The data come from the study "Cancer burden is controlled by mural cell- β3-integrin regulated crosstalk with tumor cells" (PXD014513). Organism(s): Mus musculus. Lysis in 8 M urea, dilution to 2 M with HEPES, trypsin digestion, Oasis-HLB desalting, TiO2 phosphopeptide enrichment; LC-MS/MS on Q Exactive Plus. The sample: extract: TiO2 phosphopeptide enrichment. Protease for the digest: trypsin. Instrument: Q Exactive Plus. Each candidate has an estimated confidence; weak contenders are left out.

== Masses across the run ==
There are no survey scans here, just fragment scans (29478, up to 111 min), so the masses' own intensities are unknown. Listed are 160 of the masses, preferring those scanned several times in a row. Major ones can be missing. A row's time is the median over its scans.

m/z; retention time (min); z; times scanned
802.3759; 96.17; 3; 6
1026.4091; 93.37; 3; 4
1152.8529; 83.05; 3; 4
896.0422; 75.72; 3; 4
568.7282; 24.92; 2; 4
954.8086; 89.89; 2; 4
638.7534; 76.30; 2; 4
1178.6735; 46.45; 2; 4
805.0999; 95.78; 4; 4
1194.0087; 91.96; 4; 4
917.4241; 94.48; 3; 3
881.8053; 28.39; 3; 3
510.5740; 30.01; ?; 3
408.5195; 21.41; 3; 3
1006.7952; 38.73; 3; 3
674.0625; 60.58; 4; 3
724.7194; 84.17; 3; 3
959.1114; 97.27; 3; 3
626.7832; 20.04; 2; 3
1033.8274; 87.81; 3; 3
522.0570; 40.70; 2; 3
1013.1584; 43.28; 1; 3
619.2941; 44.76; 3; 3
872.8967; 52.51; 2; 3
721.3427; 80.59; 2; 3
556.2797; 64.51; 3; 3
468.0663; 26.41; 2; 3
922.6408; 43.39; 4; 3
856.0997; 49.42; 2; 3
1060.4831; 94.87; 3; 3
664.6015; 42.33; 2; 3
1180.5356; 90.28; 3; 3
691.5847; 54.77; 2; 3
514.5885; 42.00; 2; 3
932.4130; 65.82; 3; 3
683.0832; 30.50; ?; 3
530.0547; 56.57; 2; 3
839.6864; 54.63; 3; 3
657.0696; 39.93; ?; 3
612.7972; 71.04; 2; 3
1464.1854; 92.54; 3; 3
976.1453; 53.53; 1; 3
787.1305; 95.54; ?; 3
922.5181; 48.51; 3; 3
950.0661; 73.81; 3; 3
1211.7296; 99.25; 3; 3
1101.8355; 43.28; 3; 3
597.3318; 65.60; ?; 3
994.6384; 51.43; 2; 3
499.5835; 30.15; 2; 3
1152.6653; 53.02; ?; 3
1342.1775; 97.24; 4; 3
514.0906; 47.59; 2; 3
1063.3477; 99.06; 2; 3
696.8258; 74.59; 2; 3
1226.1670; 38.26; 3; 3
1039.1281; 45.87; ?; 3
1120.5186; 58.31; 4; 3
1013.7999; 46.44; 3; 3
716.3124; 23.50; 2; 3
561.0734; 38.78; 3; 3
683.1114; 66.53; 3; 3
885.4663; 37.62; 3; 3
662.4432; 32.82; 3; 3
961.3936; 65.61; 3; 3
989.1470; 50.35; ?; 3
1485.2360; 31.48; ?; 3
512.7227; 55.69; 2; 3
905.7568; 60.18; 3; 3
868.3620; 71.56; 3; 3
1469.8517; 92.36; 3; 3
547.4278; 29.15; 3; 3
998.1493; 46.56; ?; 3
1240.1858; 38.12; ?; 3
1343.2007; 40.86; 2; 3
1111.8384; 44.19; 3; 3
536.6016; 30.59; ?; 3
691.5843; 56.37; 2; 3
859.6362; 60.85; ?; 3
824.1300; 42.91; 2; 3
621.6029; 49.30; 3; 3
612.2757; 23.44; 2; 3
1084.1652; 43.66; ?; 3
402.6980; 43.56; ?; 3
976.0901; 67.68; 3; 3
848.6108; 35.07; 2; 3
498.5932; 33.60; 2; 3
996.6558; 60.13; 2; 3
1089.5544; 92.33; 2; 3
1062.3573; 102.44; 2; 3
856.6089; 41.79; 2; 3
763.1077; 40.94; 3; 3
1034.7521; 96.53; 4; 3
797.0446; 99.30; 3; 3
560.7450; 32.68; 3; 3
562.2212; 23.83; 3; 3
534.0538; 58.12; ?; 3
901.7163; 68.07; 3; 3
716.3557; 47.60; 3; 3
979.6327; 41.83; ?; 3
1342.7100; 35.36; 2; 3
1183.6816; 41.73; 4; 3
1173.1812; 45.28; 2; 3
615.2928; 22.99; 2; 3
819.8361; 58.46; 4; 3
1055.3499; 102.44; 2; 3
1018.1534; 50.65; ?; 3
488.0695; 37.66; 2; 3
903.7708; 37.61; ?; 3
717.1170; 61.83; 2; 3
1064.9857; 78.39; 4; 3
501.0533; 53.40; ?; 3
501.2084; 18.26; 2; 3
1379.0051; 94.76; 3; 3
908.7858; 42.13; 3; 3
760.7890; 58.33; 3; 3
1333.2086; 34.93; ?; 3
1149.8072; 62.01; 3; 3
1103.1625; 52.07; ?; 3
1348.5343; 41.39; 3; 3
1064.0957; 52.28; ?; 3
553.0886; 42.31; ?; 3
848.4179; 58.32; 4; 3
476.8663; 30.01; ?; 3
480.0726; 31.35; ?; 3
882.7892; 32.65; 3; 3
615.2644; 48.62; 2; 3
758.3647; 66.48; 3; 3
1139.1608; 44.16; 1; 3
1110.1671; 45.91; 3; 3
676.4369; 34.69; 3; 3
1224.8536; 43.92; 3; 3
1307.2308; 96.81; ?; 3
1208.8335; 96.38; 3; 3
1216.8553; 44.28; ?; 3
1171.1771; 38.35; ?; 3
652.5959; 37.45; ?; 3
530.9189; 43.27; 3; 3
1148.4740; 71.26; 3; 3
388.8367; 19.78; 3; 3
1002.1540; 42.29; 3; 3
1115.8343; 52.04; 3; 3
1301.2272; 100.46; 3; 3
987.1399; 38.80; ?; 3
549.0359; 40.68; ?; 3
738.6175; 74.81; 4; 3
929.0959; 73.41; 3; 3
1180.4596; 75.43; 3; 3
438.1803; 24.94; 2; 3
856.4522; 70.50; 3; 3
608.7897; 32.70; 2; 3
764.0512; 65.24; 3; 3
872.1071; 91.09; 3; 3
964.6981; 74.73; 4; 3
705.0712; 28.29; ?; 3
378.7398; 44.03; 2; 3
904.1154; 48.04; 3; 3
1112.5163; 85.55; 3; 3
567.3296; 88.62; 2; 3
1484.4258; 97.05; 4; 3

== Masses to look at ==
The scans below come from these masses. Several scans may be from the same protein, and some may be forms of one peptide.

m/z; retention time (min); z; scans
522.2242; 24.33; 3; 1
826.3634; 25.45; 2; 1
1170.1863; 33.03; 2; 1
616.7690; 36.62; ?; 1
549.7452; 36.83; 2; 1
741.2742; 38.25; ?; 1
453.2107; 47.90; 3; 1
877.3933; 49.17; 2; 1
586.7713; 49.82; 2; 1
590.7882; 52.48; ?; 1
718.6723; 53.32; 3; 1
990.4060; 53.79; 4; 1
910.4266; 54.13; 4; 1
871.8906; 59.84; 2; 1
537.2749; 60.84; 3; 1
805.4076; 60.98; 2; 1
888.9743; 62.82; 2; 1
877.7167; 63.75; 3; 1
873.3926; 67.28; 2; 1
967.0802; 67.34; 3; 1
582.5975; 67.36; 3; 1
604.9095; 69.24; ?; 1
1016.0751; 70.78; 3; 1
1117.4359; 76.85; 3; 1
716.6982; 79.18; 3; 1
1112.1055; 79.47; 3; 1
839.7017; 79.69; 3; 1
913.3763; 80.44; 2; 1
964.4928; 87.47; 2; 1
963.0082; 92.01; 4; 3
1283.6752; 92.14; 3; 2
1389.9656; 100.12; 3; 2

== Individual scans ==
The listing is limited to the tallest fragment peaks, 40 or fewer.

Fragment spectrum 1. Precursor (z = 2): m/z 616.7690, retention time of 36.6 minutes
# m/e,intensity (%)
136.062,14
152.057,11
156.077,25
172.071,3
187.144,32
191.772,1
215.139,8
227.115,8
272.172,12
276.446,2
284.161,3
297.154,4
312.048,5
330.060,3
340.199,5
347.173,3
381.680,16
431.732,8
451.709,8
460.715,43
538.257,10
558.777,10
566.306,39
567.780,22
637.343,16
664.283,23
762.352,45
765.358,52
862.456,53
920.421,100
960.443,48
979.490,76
Sequence: TLSAS[Phospho]HTDLAH (60%) or TLSASHT[Phospho]DLAH (35%)
Too few site-determining ions to place the modification firmly.
Fragment ions (first sequence): {"156.077": "y1", "187.144": "a2", "215.139": "b2", "227.115": "y2", "284.161": "b3-H2O", "340.199": "y3", "347.173": "y6 2+", "381.680": "y7-H3PO4 2+", "460.715": "y9-H3PO4 2+", "538.257": "y5-H2O", "567.780": "precursor-H3PO4 2+", "762.352": "y7-H3PO4", "920.421": "y9-H3PO4", "979.490": "b10-H3PO4"}

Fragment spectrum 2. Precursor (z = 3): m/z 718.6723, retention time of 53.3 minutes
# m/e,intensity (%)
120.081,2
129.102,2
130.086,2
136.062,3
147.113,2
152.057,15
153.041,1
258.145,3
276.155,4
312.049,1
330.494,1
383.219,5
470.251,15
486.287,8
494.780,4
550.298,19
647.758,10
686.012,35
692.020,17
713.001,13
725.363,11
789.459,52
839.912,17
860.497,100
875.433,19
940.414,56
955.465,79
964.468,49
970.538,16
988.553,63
Sequence: FPRS[Phospho]PEEDQQAFRPLEK (99%)
Fragment ions: {"120.081": "Imm-F", "129.102": "y1-H2O", "130.086": "y1-NH3", "147.113": "y1", "258.145": "y2-H2O", "276.155": "y2", "383.219": "b3-H2O", "470.251": "b4-H3PO4", "486.287": "y4", "494.780": "y8 2+", "550.298": "y9-NH3 2+", "647.758": "b10 2+", "686.012": "precursor-H3PO4 3+", "713.001": "precursor-NH3 3+", "789.459": "y6", "860.497": "y7", "940.414": "b8-H3PO4", "955.465": "b16-H3PO4 2+", "970.538": "y8-H2O", "988.553": "y8"}

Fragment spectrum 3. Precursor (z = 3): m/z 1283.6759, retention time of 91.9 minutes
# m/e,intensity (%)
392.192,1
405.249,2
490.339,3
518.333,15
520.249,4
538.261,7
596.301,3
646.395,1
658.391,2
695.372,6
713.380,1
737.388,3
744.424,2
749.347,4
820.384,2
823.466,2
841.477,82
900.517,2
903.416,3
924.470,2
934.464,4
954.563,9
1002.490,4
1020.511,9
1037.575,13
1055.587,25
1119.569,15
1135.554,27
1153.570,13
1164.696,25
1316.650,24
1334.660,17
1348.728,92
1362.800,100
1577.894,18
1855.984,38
Sequence: AS[Phospho]PATQPPPLLPPSTPGPDATVVGSAPTPLLPPSATAAVK (45%) or ASPAT[Phospho]QPPPLLPPSTPGPDATVVGSAPTPLLPPSATAAVK (15%)
Too few site-determining ions to place the modification firmly.
Fragment ions (first sequence): {"405.249": "internal PPPL", "518.333": "internal PPPLL", "538.261": "b6-H3PO4", "744.424": "y8", "823.466": "y9-H2O", "841.477": "y9", "954.563": "y10", "1055.587": "b11-H3PO4", "1135.554": "b11-H2O", "1153.570": "b11", "1164.696": "y12", "1348.728": "y29 2+", "1362.800": "y14", "1577.894": "y17"}

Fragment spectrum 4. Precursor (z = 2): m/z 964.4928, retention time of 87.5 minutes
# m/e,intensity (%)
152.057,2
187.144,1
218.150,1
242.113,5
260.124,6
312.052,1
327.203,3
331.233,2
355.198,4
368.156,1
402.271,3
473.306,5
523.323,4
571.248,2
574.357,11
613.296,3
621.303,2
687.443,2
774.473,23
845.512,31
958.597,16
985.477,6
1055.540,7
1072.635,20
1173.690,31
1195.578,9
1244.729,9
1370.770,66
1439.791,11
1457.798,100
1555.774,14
Sequence: SATISGS[Phospho]ATNLASLTAALAK (85%) or SATIS[Phospho]GSATNLASLTAALAK (15%)
Too few site-determining ions to place the modification firmly.
Fragment ions (first sequence): {"218.150": "y2", "242.113": "b3-H2O", "260.124": "b3", "327.203": "internal AALA", "331.233": "y3", "355.198": "b4-H2O", "402.271": "y4", "473.306": "y5", "574.357": "y6", "687.443": "y7", "774.473": "y8", "845.512": "y9", "958.597": "y10", "1072.635": "y11", "1173.690": "y12", "1244.729": "y13", "1370.770": "y15-H3PO4", "1457.798": "y16-H3PO4", "1555.774": "y16"}

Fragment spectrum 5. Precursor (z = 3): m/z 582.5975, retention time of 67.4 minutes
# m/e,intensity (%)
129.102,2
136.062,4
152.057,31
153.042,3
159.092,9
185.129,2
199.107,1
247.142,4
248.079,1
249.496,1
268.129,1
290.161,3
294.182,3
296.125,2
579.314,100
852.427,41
Sequence: LATSS[Phospho]PEQSWPSTFK (65%) or LATS[Phospho]SPEQSWPSTFK (20%) or LAT[Phospho]SSPEQSWPSTFK (5%)
Too few site-determining ions to place the modification firmly.
Fragment ions (first sequence): {"129.102": "y1-H2O", "159.092": "Imm-W", "185.129": "b2", "290.161": "y5 2+", "294.182": "y2", "579.314": "y5", "852.427": "y7"}

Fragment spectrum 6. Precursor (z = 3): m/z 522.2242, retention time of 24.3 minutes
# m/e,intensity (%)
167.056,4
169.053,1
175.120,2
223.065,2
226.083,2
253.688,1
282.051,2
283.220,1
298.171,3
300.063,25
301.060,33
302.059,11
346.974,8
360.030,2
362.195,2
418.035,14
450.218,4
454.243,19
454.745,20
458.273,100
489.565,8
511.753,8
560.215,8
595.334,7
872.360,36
Sequence: S[Phospho]C[Carbamidomethyl]SKDPSGAHPSVR (55%) or SC[Carbamidomethyl]S[Phospho]KDPSGAHPSVR (35%)
Too few site-determining ions to place the modification firmly.
Fragment ions (first sequence): {"175.120": "y1", "298.171": "y5 2+", "362.195": "y7 2+", "454.243": "y9 2+", "454.745": "y9 2+ isotope", "458.273": "y4", "489.565": "precursor-H3PO4 3+", "511.753": "y10 2+", "560.215": "b5-H3PO4", "595.334": "y5", "872.360": "b9-H3PO4"}

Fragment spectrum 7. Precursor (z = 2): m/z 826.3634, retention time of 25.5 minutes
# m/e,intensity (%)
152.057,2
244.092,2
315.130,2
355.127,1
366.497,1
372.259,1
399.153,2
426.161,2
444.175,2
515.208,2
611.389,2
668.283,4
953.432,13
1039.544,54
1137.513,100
Sequence: AEDGAAPSPSSET[Phospho]PKK (45%) or AEDGAAPSPSS[Phospho]ETPKK (25%) or AEDGAAPSPS[Phospho]SETPKK (15%)
Too few site-determining ions to place the modification firmly.
Fragment ions (first sequence): {"244.092": "internal DGA", "315.130": "internal DGAA", "355.127": "b4-H2O", "372.259": "y3", "426.161": "b5-H2O", "444.175": "b5", "515.208": "b6", "953.432": "y8", "1039.544": "y10-H3PO4", "1137.513": "y10"}

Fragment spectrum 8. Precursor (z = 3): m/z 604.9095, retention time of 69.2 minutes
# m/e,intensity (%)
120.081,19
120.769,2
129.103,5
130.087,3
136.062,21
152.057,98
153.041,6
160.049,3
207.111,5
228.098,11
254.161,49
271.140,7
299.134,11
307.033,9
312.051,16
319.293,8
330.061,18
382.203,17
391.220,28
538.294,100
Sequence: RPHFPQFSYS[Phospho]AS[Phospho]GTA (15%) or RPHFPQFS[Phospho]YSAS[Phospho]GTA (15%) or RPHFPQFS[Phospho]YS[Phospho]ASGTA (10%) or RPHFPQFSY[Phospho]SAS[Phospho]GTA (10%)
Too few site-determining ions to place the modification firmly.
Fragment ions (first sequence): {"120.081": "Imm-F", "254.161": "b2", "382.203": "b6 2+", "391.220": "b3", "538.294": "b4"}

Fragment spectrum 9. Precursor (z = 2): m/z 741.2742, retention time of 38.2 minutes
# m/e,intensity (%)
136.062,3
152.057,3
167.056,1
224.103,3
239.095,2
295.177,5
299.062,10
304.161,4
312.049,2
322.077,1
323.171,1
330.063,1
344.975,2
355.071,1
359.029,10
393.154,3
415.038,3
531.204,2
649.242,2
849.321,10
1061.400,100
Sequence: S[Phospho]PGVPDAEDDDER (90%)
Fragment ions: {"224.103": "b3-H3PO4", "304.161": "y2", "322.077": "b3", "323.171": "b4-H3PO4", "531.204": "y9 2+", "649.242": "y5", "849.321": "y7", "1061.400": "y9"}

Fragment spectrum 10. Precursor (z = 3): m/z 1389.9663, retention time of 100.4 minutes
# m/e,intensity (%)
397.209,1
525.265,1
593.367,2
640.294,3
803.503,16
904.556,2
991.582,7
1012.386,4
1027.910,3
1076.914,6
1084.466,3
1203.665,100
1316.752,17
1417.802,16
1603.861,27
Sequence: GEIPEGLQDWEEGREDS[Phospho]EADELGETLPDSTPLGLYLK (90%)
Fragment ions: {"397.209": "b4", "525.265": "internal PEGLQ", "593.367": "y5", "640.294": "internal PEGLQD", "803.503": "y7", "904.556": "y8", "991.582": "y9", "1203.665": "y11", "1316.752": "y12", "1417.802": "y13", "1603.861": "y15"}

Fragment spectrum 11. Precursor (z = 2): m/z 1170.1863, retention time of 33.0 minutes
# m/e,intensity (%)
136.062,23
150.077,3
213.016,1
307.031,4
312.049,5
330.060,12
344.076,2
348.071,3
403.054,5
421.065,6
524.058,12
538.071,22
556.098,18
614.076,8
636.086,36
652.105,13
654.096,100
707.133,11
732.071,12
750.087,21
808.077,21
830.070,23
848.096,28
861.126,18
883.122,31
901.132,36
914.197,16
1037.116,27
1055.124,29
Sequence: no reliable match

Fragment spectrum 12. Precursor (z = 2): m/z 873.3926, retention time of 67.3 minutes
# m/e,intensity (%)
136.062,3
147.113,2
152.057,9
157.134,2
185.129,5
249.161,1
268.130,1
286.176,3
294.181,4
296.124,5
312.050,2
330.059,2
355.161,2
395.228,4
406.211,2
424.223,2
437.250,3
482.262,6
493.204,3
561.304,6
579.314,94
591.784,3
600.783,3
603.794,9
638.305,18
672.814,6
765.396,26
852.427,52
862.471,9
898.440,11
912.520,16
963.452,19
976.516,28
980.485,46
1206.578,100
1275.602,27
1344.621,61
Sequence: LATSS[Phospho]PEQSWPSTFK (98%)
Fragment ions: {"147.113": "y1", "157.134": "a2", "185.129": "b2", "286.176": "b3", "294.181": "y2", "355.161": "internal PEQ", "395.228": "y3", "482.262": "y4", "561.304": "y5-H2O", "579.314": "y5", "603.794": "y10 2+", "638.305": "y11-H3PO4 2+", "765.396": "y6", "852.427": "y7", "963.452": "y8-NH3", "980.485": "y8", "1206.578": "y10", "1275.602": "y11-H3PO4"}

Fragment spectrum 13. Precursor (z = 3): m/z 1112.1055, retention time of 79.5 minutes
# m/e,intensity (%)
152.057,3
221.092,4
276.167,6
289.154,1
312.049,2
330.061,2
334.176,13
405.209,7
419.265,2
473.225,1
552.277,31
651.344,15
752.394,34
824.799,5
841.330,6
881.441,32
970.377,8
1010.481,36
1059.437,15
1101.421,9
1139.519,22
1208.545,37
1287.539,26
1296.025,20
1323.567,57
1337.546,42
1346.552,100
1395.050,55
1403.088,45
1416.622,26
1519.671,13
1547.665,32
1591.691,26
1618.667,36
Sequence: YGLLTNTEEHEEMAS[Phospho]QDS[Phospho]EEETVFETR (98%)
Fragment ions: {"221.092": "b2", "276.167": "y2", "334.176": "b3", "405.209": "y3", "552.277": "y4", "651.344": "y5", "752.394": "y6", "881.441": "y7", "1010.481": "y8", "1139.519": "y9", "1208.545": "y10-H3PO4", "1323.567": "y11-H3PO4", "1416.622": "b12", "1519.671": "a13", "1547.665": "b13"}

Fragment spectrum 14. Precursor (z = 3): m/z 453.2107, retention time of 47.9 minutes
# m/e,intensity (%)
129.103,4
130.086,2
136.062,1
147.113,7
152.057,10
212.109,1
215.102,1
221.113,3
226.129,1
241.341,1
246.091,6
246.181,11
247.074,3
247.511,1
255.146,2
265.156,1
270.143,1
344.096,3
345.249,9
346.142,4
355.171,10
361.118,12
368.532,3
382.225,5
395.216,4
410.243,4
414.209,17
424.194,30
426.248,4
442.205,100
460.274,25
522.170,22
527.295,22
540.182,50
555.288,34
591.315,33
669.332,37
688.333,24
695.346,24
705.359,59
Sequence: S[Phospho]RESLNMDVVK (98%)
Fragment ions: {"129.103": "y1-H2O", "130.086": "y1-NH3", "147.113": "y1", "215.102": "internal DV", "226.129": "b2-H3PO4", "246.091": "internal NM", "246.181": "y2", "247.074": "internal MD", "345.249": "y3", "346.142": "internal MDV", "355.171": "b3-H3PO4", "361.118": "internal NMD", "442.205": "b4-H3PO4", "460.274": "y4", "522.170": "b4-H2O", "540.182": "b4", "555.288": "b5-H3PO4", "591.315": "y5", "669.332": "b6-H3PO4", "688.333": "y6-NH3", "705.359": "y6"}

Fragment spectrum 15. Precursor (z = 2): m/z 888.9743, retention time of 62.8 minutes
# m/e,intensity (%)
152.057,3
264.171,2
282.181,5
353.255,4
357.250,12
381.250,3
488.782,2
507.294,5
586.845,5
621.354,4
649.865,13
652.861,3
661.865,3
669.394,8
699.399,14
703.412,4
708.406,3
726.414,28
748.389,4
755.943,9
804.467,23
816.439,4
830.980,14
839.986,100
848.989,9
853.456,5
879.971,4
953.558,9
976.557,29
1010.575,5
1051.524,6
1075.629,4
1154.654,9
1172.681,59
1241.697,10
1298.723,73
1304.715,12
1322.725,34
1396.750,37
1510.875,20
Sequence: APLVGS[Phospho]PVHLGPSQPLK (99%)
Fragment ions: {"264.171": "b3-H2O", "282.181": "b3", "353.255": "a4", "357.250": "y3", "381.250": "b4", "488.782": "y9 2+", "507.294": "b6-H3PO4", "586.845": "y11 2+", "621.354": "y12-H3PO4 2+", "649.865": "y13-H3PO4 2+", "661.865": "b14-H3PO4 2+", "669.394": "y6", "699.399": "y14-H3PO4 2+", "703.412": "b8-H3PO4", "708.406": "y7-H2O", "726.414": "y7", "748.389": "y14 2+", "755.943": "y15-H3PO4 2+", "804.467": "y16-H3PO4 2+", "839.986": "precursor-H3PO4 2+", "853.456": "y16 2+", "879.971": "precursor-H2O 2+", "953.558": "b10-H3PO4", "976.557": "y9", "1010.575": "b11-H3PO4", "1075.629": "y10", "1172.681": "y11", "1241.697": "y12-H3PO4", "1298.723": "y13-H3PO4", "1322.725": "b14-H3PO4", "1510.875": "y15-H3PO4"}

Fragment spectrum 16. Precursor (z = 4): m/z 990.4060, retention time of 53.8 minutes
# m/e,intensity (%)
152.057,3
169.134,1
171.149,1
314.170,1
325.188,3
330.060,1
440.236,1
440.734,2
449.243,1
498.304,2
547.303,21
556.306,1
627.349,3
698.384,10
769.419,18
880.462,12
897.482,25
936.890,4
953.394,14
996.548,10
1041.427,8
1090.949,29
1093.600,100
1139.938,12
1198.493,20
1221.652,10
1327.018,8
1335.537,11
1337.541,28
Sequence: ENPC[Carbamidomethyl]SDKTPEEHGLYDGS[Phospho]TDEES[Phospho]GAPVQAAETLHK (15%) or ENPC[Carbamidomethyl]SDKT[Phospho]PEEHGLYDGS[Phospho]TDEESGAPVQAAETLHK (10%) or ENPC[Carbamidomethyl]SDKT[Phospho]PEEHGLYDGSTDEES[Phospho]GAPVQAAETLHK (10%) or ENPC[Carbamidomethyl]SDKTPEEHGLYDGST[Phospho]DEES[Phospho]GAPVQAAETLHK (10%)
Too few site-determining ions to place the modification firmly.
Fragment ions (first sequence): {"325.188": "internal PVQ", "440.236": "y8-H2O 2+", "440.734": "y8-NH3 2+", "449.243": "y8 2+", "498.304": "y4", "547.303": "y10 2+", "627.349": "y5", "698.384": "y6", "769.419": "y7", "897.482": "y8", "936.890": "b16 2+", "996.548": "y9", "1093.600": "y10", "1221.652": "y12"}

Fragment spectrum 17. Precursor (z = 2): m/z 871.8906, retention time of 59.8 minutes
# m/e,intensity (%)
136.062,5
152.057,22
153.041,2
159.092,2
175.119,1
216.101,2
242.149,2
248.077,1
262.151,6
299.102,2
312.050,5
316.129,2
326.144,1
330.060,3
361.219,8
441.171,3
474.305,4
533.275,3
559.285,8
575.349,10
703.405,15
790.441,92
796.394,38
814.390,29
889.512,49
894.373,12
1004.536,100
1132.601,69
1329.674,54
Sequence: WES[Phospho]QQDVSQTLVSR (99%)
Fragment ions: {"159.092": "Imm-W", "175.119": "y1", "262.151": "y2", "316.129": "b2", "361.219": "y3", "474.305": "y4", "575.349": "y5", "703.405": "y6", "790.441": "y7", "889.512": "y8", "1004.536": "y9", "1132.601": "y10", "1329.674": "y12-H3PO4"}

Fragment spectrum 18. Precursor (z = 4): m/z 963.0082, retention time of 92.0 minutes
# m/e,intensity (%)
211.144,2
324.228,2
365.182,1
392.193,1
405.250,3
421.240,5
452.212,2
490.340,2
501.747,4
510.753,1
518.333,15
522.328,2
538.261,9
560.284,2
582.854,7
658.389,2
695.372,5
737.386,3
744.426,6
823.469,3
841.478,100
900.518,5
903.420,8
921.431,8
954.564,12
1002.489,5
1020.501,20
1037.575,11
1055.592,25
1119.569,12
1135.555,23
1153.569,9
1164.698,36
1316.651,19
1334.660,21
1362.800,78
Sequence: AS[Phospho]PATQPPPLLPPSTPGPDATVVGSAPTPLLPPSATAAVK (45%) or ASPAT[Phospho]QPPPLLPPSTPGPDATVVGSAPTPLLPPSATAAVK (15%)
Too few site-determining ions to place the modification firmly.
Fragment ions (first sequence): {"211.144": "internal PL", "324.228": "internal PLL", "405.250": "internal PPPL", "421.240": "y9 2+", "518.333": "internal PPPLL", "522.328": "internal PTPLL", "538.261": "b6-H3PO4", "582.854": "y12 2+", "744.426": "y8", "823.469": "y9-H2O", "841.478": "y9", "954.564": "y10", "1055.592": "b11-H3PO4", "1135.555": "b11-H2O", "1153.569": "b11", "1164.698": "y12", "1362.800": "y14"}

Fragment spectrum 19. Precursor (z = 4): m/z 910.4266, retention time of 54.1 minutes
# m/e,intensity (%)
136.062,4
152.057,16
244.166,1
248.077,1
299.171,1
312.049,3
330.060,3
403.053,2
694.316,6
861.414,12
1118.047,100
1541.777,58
Sequence: INAAVAS[Phospho]PEAASNQPEAASTHPVTTSTPEDLEQPK (50%) or INAAVASPEAAS[Phospho]NQPEAASTHPVTTSTPEDLEQPK (10%)
Too few site-determining ions to place the modification firmly.
Fragment ions (first sequence): {"244.166": "y2", "299.171": "b3", "1118.047": "y21 2+", "1541.777": "y14"}

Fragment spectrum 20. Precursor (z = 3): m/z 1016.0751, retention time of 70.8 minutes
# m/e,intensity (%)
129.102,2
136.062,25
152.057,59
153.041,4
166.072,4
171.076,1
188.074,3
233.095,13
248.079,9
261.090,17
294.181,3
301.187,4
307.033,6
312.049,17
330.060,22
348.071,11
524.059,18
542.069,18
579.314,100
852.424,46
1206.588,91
Sequence: MES[Phospho]TEENEDRLATSS[Phospho]PEQSWPSTFK (20%) or MEST[Phospho]EENEDRLATSS[Phospho]PEQSWPSTFK (10%) or MESTEENEDRLAT[Phospho]SS[Phospho]PEQSWPSTFK (10%) or MESTEENEDRLATS[Phospho]S[Phospho]PEQSWPSTFK (5%)
Too few site-determining ions to place the modification firmly.
Fragment ions (first sequence): {"129.102": "y1-H2O", "233.095": "a2", "261.090": "b2", "294.181": "y2", "579.314": "y5", "852.424": "y7", "1206.588": "y10"}

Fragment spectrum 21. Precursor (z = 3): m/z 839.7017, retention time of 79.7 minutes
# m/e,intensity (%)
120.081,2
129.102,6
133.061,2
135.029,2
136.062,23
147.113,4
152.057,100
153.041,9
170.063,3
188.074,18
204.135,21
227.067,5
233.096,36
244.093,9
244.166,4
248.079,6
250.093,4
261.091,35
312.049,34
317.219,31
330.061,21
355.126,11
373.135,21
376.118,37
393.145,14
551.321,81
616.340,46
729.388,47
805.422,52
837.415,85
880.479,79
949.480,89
Sequence: MEDQELM[Oxidation]S[Phospho]PEHTLETVSFLGK (99%)
Fragment ions: {"120.081": "Imm-F", "129.102": "y1-H2O", "147.113": "y1", "204.135": "y2", "233.096": "a2", "244.093": "internal DQ", "261.091": "b2", "317.219": "y3", "355.126": "internal EDQ-H2O", "373.135": "internal EDQ", "376.118": "b3", "551.321": "y5", "616.340": "y11 2+", "729.388": "y13 2+", "837.415": "y15-H3PO4 2+", "880.479": "y8"}

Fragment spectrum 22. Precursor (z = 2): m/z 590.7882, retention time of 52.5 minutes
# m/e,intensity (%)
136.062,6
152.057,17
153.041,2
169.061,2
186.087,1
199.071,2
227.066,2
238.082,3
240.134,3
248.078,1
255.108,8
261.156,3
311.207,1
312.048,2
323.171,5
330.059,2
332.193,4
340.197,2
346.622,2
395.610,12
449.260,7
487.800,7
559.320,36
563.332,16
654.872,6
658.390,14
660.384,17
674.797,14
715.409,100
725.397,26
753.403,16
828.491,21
Sequence: ANS[Phospho]LGVLNAGGK (99%)
Fragment ions: {"169.061": "b2-NH3", "186.087": "b2", "255.108": "b3-H3PO4", "261.156": "y3", "332.193": "y4", "449.260": "y10-H3PO4 2+", "559.320": "y6", "658.390": "y7", "715.409": "y8", "828.491": "y9"}

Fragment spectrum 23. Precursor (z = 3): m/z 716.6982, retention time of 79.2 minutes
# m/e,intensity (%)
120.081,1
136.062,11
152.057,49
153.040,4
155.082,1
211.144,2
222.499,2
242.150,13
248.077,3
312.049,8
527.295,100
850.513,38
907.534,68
Sequence: LQIGPPS[Phospho]PGDAQGPLLPSPAR (60%)
Fragment ions: {"155.082": "internal GP", "211.144": "internal PL", "242.150": "b2", "527.295": "y5", "850.513": "y8", "907.534": "y9"}

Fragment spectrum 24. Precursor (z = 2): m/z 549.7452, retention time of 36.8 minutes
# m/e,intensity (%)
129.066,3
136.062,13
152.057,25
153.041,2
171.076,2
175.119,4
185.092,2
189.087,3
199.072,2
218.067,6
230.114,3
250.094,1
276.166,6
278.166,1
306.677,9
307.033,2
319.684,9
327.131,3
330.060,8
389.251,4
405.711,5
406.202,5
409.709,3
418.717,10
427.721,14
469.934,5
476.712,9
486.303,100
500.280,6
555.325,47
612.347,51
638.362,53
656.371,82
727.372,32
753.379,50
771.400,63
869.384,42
Sequence: GATDTS[Phospho]PLTR (99%)
Fragment ions: {"129.066": "b2", "175.119": "y1", "230.114": "b3", "276.166": "y2", "278.166": "y5-H3PO4 2+", "327.131": "b4-H2O", "389.251": "y3", "476.712": "y8-H2O 2+", "486.303": "y4", "555.325": "y5-H3PO4", "656.371": "y6-H3PO4", "771.400": "y7-H3PO4", "869.384": "y7"}

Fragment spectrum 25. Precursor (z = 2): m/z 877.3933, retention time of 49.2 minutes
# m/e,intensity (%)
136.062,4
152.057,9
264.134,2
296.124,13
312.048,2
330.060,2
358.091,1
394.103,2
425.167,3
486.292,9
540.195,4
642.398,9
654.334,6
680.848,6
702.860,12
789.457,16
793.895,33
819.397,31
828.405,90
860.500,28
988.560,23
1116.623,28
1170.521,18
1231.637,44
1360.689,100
Compared with scan 2, this peptide measures about 400.22 Da lighter. The peaks in common include scan 2's y4, y6, y7 and y8.
Sequence: S[Phospho]PEEDQQAFRPLEK (99%)
Fragment ions: {"296.124": "b3-H3PO4", "394.103": "b3", "425.167": "b4-H3PO4", "486.292": "y4", "540.195": "b5-H3PO4", "642.398": "y5", "680.848": "y11 2+", "789.457": "y6", "793.895": "y13 2+", "828.405": "precursor-H3PO4 2+", "860.500": "y7", "988.560": "y8", "1116.623": "y9", "1170.521": "b10-H3PO4", "1231.637": "y10", "1360.689": "y11"}

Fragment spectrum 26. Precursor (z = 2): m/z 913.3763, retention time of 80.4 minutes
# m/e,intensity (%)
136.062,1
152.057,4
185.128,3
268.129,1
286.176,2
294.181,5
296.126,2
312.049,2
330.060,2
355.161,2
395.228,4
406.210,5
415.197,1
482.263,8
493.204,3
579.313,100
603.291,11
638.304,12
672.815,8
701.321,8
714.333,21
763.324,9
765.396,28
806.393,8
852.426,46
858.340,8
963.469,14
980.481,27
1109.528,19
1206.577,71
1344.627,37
Relative to scan 12, this peptide measures about 79.97 Da heavier. Recurring here: scan 12's y2, y3, y4, y5, y6, y7, y8 and y10.
Sequence: LATS[Phospho]S[Phospho]PEQSWPSTFK (90%) or LAT[Phospho]SS[Phospho]PEQSWPSTFK (5%)
Too few site-determining ions to place the modification firmly.
Fragment ions (first sequence): {"185.128": "b2", "286.176": "b3", "294.181": "y2", "355.161": "internal PEQ", "395.228": "y3", "482.263": "y4", "579.313": "y5", "638.304": "y11-H3PO4 2+", "765.396": "y6", "852.426": "y7", "980.481": "y8", "1109.528": "y9", "1206.577": "y10"}

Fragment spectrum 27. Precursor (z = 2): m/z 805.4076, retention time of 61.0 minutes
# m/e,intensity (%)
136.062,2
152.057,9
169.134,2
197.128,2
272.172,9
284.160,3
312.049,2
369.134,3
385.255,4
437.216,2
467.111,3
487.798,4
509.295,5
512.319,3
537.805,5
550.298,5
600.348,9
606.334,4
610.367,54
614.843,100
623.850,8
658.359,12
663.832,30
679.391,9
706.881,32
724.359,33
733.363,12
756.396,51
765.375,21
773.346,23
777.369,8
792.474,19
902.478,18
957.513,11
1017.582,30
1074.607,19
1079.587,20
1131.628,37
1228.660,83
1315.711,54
Sequence: VPSPGGPQLS[Phospho]PQLPR (99%)
Fragment ions: {"169.134": "a2", "197.128": "b2", "272.172": "y2", "284.160": "b3", "385.255": "y3", "437.216": "y7-NH3 2+", "509.295": "y9-H3PO4 2+", "537.805": "y10-H3PO4 2+", "550.298": "internal PGGPQL", "610.367": "y5", "614.843": "y12-H3PO4 2+", "658.359": "y13-H3PO4 2+", "663.832": "y12 2+", "679.391": "y6-H3PO4", "706.881": "y14-H3PO4 2+", "777.369": "y6", "792.474": "y7-H3PO4", "902.478": "b10-H3PO4", "1017.582": "y9-H3PO4", "1074.607": "y10-H3PO4", "1131.628": "y11-H3PO4", "1315.711": "y13-H3PO4"}

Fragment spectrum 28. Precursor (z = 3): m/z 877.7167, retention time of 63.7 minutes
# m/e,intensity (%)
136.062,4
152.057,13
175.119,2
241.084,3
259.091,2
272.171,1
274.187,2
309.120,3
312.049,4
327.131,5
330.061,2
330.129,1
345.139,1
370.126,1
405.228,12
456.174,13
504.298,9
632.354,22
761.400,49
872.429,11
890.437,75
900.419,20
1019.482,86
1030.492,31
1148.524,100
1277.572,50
Sequence: ESQEFLRS[Phospho]PEAEEEEEQVMVR (99%)
Fragment ions: {"175.119": "y1", "259.091": "internal EE", "274.187": "y2", "327.131": "b3-H2O", "330.129": "internal EAE", "345.139": "b3", "405.228": "y3", "456.174": "b4-H2O", "504.298": "y4", "632.354": "y5", "761.400": "y6", "872.429": "b7-H2O", "890.437": "b7", "900.419": "y15-H3PO4 2+", "1019.482": "y8", "1030.492": "y17-H3PO4 2+", "1148.524": "y9", "1277.572": "y10"}

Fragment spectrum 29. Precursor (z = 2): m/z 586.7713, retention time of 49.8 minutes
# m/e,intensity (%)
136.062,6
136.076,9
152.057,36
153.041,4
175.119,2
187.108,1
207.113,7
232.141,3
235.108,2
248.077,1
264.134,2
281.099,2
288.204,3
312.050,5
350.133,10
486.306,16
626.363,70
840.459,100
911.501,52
Sequence: YADVAS[Phospho]PTLR (99%)
Fragment ions: {"136.076": "Imm-Y", "175.119": "y1", "207.113": "a2", "235.108": "b2", "288.204": "y2", "350.133": "b3", "486.306": "y4", "626.363": "y6-H3PO4", "840.459": "y8-H3PO4", "911.501": "y9-H3PO4"}

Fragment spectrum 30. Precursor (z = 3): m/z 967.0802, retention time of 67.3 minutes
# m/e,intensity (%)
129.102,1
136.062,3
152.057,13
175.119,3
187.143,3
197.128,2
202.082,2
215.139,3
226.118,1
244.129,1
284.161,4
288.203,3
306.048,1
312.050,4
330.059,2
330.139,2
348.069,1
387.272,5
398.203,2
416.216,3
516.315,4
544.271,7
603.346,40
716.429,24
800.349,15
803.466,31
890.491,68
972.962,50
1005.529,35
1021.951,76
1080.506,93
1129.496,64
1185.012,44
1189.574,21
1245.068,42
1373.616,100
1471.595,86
Sequence: LTSNQSQGSALDKS[Phospho]DDS[Phospho]DSSLSEVLR (95%)
Fragment ions: {"175.119": "y1", "187.143": "a2", "197.128": "b2-H2O", "202.082": "internal SN", "215.139": "b2", "244.129": "internal DK", "284.161": "b3-H2O", "288.203": "y2", "330.139": "internal SNQ", "387.272": "y3", "398.203": "b4-H2O", "416.216": "b4", "516.315": "y4", "544.271": "b5", "603.346": "y5", "716.429": "y6", "800.349": "y14-H3PO4 2+", "803.466": "y7", "890.491": "y8", "1005.529": "y9", "1021.951": "y19-H3PO4 2+", "1129.496": "y21-H3PO4 2+", "1189.574": "y11-H3PO4", "1471.595": "y13-H3PO4"}

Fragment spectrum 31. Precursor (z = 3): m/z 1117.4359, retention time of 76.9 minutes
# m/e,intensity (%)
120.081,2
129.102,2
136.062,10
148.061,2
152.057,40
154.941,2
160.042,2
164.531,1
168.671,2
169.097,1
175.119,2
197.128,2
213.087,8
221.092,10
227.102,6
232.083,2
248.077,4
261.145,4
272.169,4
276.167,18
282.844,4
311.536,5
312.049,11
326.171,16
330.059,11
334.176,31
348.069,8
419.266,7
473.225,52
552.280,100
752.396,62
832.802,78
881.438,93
Sequence: YGLLTNTEEHEEM[Oxidation]AS[Phospho]QDS[Phospho]EEETVFETR (40%) or YGLLT[Phospho]NTEEHEEM[Oxidation]ASQDS[Phospho]EEETVFETR (20%) or YGLLTNT[Phospho]EEHEEM[Oxidation]ASQDS[Phospho]EEETVFETR (15%) or YGLLT[Phospho]NTEEHEEM[Oxidation]AS[Phospho]QDSEEETVFETR (10%)
Too few site-determining ions to place the modification firmly.
Fragment ions (first sequence): {"120.081": "Imm-F", "175.119": "y1", "221.092": "b2", "276.167": "y2", "334.176": "b3", "552.280": "y4", "752.396": "y6", "881.438": "y7"}

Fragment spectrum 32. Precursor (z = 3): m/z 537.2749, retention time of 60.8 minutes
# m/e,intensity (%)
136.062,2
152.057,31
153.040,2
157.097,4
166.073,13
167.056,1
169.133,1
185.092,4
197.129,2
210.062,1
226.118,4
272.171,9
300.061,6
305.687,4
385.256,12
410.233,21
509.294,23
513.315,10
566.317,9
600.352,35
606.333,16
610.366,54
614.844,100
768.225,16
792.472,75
The same neutral mass as scan 27, at another charge and at about the same time. The peaks in common include scan 27's b2, y2, y3 and y5.
Sequence: VPSPGGPQLS[Phospho]PQLPR (99%)
Fragment ions: {"157.097": "internal PS-CO", "169.133": "a2", "185.092": "internal PS", "197.129": "b2", "226.118": "internal PQ", "272.171": "y2", "305.687": "y5 2+", "385.256": "y3", "509.294": "y9-H3PO4 2+", "513.315": "y4", "566.317": "y11-H3PO4 2+", "610.366": "y5", "614.844": "y12-H3PO4 2+", "792.472": "y7-H3PO4"}

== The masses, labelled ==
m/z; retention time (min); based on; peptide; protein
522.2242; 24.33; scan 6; S[Phospho]C[Carbamidomethyl]SKDPSGAHPSVR (site uncertain); Khdrbs1
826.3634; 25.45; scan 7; AEDGAAPSPSSET[Phospho]PKK (site uncertain); Marcks
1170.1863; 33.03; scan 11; not assigned; -
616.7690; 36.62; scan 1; TLSAS[Phospho]HTDLAH (site uncertain); Klc1
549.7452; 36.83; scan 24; GATDTS[Phospho]PLTR; Kif21b
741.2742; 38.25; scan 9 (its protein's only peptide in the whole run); S[Phospho]PGVPDAEDDDER; Peg10 (rests on one peptide)
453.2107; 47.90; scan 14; S[Phospho]RESLNMDVVK; Klc1
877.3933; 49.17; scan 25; S[Phospho]PEEDQQAFRPLEK; Nes
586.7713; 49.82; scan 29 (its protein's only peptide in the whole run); YADVAS[Phospho]PTLR; Nav2 (rests on one peptide)
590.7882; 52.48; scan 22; ANS[Phospho]LGVLNAGGK; Klc1
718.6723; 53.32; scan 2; FPRS[Phospho]PEEDQQAFRPLEK; Nes
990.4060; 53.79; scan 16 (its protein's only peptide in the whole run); ENPC[Carbamidomethyl]SDKTPEEHGLYDGS[Phospho]TDEES[Phospho]GAPVQAAETLHK (only a guess); Xrcc4, if the peptide is right (rests on one peptide)
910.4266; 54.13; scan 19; INAAVAS[Phospho]PEAASNQPEAASTHPVTTSTPEDLEQPK (only a guess); Pml, if the peptide is right
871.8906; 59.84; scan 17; WES[Phospho]QQDVSQTLVSR; Kif13b
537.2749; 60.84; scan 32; VPSPGGPQLS[Phospho]PQLPR; Nckap5l
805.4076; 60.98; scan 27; VPSPGGPQLS[Phospho]PQLPR; Nckap5l
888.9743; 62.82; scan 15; APLVGS[Phospho]PVHLGPSQPLK; Nes
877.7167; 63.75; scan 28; ESQEFLRS[Phospho]PEAEEEEEQVMVR; Nes
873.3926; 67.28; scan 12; LATSS[Phospho]PEQSWPSTFK; Pml
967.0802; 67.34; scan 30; LTSNQSQGSALDKS[Phospho]DDS[Phospho]DSSLSEVLR; Kif21b
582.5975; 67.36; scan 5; LATSS[Phospho]PEQSWPSTFK (site uncertain); Pml
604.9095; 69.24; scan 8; RPHFPQFSYS[Phospho]AS[Phospho]GTA (only a guess); Akt1, if the peptide is right
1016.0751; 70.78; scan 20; MES[Phospho]TEENEDRLATSS[Phospho]PEQSWPSTFK (only a guess); Pml, if the peptide is right
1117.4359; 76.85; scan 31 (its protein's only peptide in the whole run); YGLLTNTEEHEEM[Oxidation]AS[Phospho]QDS[Phospho]EEETVFETR (only a guess); Fam174c, if the peptide is right (rests on one peptide)
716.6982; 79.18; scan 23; LQIGPPS[Phospho]PGDAQGPLLPSPAR (uncertain); Nckap5l, if the peptide is right
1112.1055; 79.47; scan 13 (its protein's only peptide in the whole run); YGLLTNTEEHEEMAS[Phospho]QDS[Phospho]EEETVFETR; Fam174c (rests on one peptide)
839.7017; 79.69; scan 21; MEDQELM[Oxidation]S[Phospho]PEHTLETVSFLGK; Nes
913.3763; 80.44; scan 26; LATS[Phospho]S[Phospho]PEQSWPSTFK (site uncertain); Pml
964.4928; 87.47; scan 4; SATISGS[Phospho]ATNLASLTAALAK (site uncertain); Kif13b
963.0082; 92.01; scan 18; AS[Phospho]PATQPPPLLPPSTPGPDATVVGSAPTPLLPPSATAAVK (only a guess); Khdrbs1, if the peptide is right
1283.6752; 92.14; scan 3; AS[Phospho]PATQPPPLLPPSTPGPDATVVGSAPTPLLPPSATAAVK (only a guess); Khdrbs1, if the peptide is right
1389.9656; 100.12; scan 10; GEIPEGLQDWEEGREDS[Phospho]EADELGETLPDSTPLGLYLK; Nes

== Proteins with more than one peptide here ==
- Scans 1, 14 and 22: 3 peptides of Kinesin light chain (Klc1, A0A5F8MPZ2). These scans cover residues 521-531, 598-609 and 627-637 of its 637 residues.
- Scans 2, 10, 15, 21, 25 and 28: 6 peptides of Nestin (Nes, Q6P5H2). These scans cover residues 616-636, 685-701, 956-976, 1525-1561 and 1832-1848 of its 1864 residues.
- Scans 4 and 17: 2 peptides of Kinesin family member 13B (Kif13b, A0A286YCV9). These scans cover residues 1407-1420 and 1812-1831 of its 1847 residues.
- Scans 24 and 30: 2 peptides of Kinesin-like protein KIF21B (Kif21b, Q9QXL1). These scans cover residues 1212-1221 and 1258-1283 of its 1668 residues.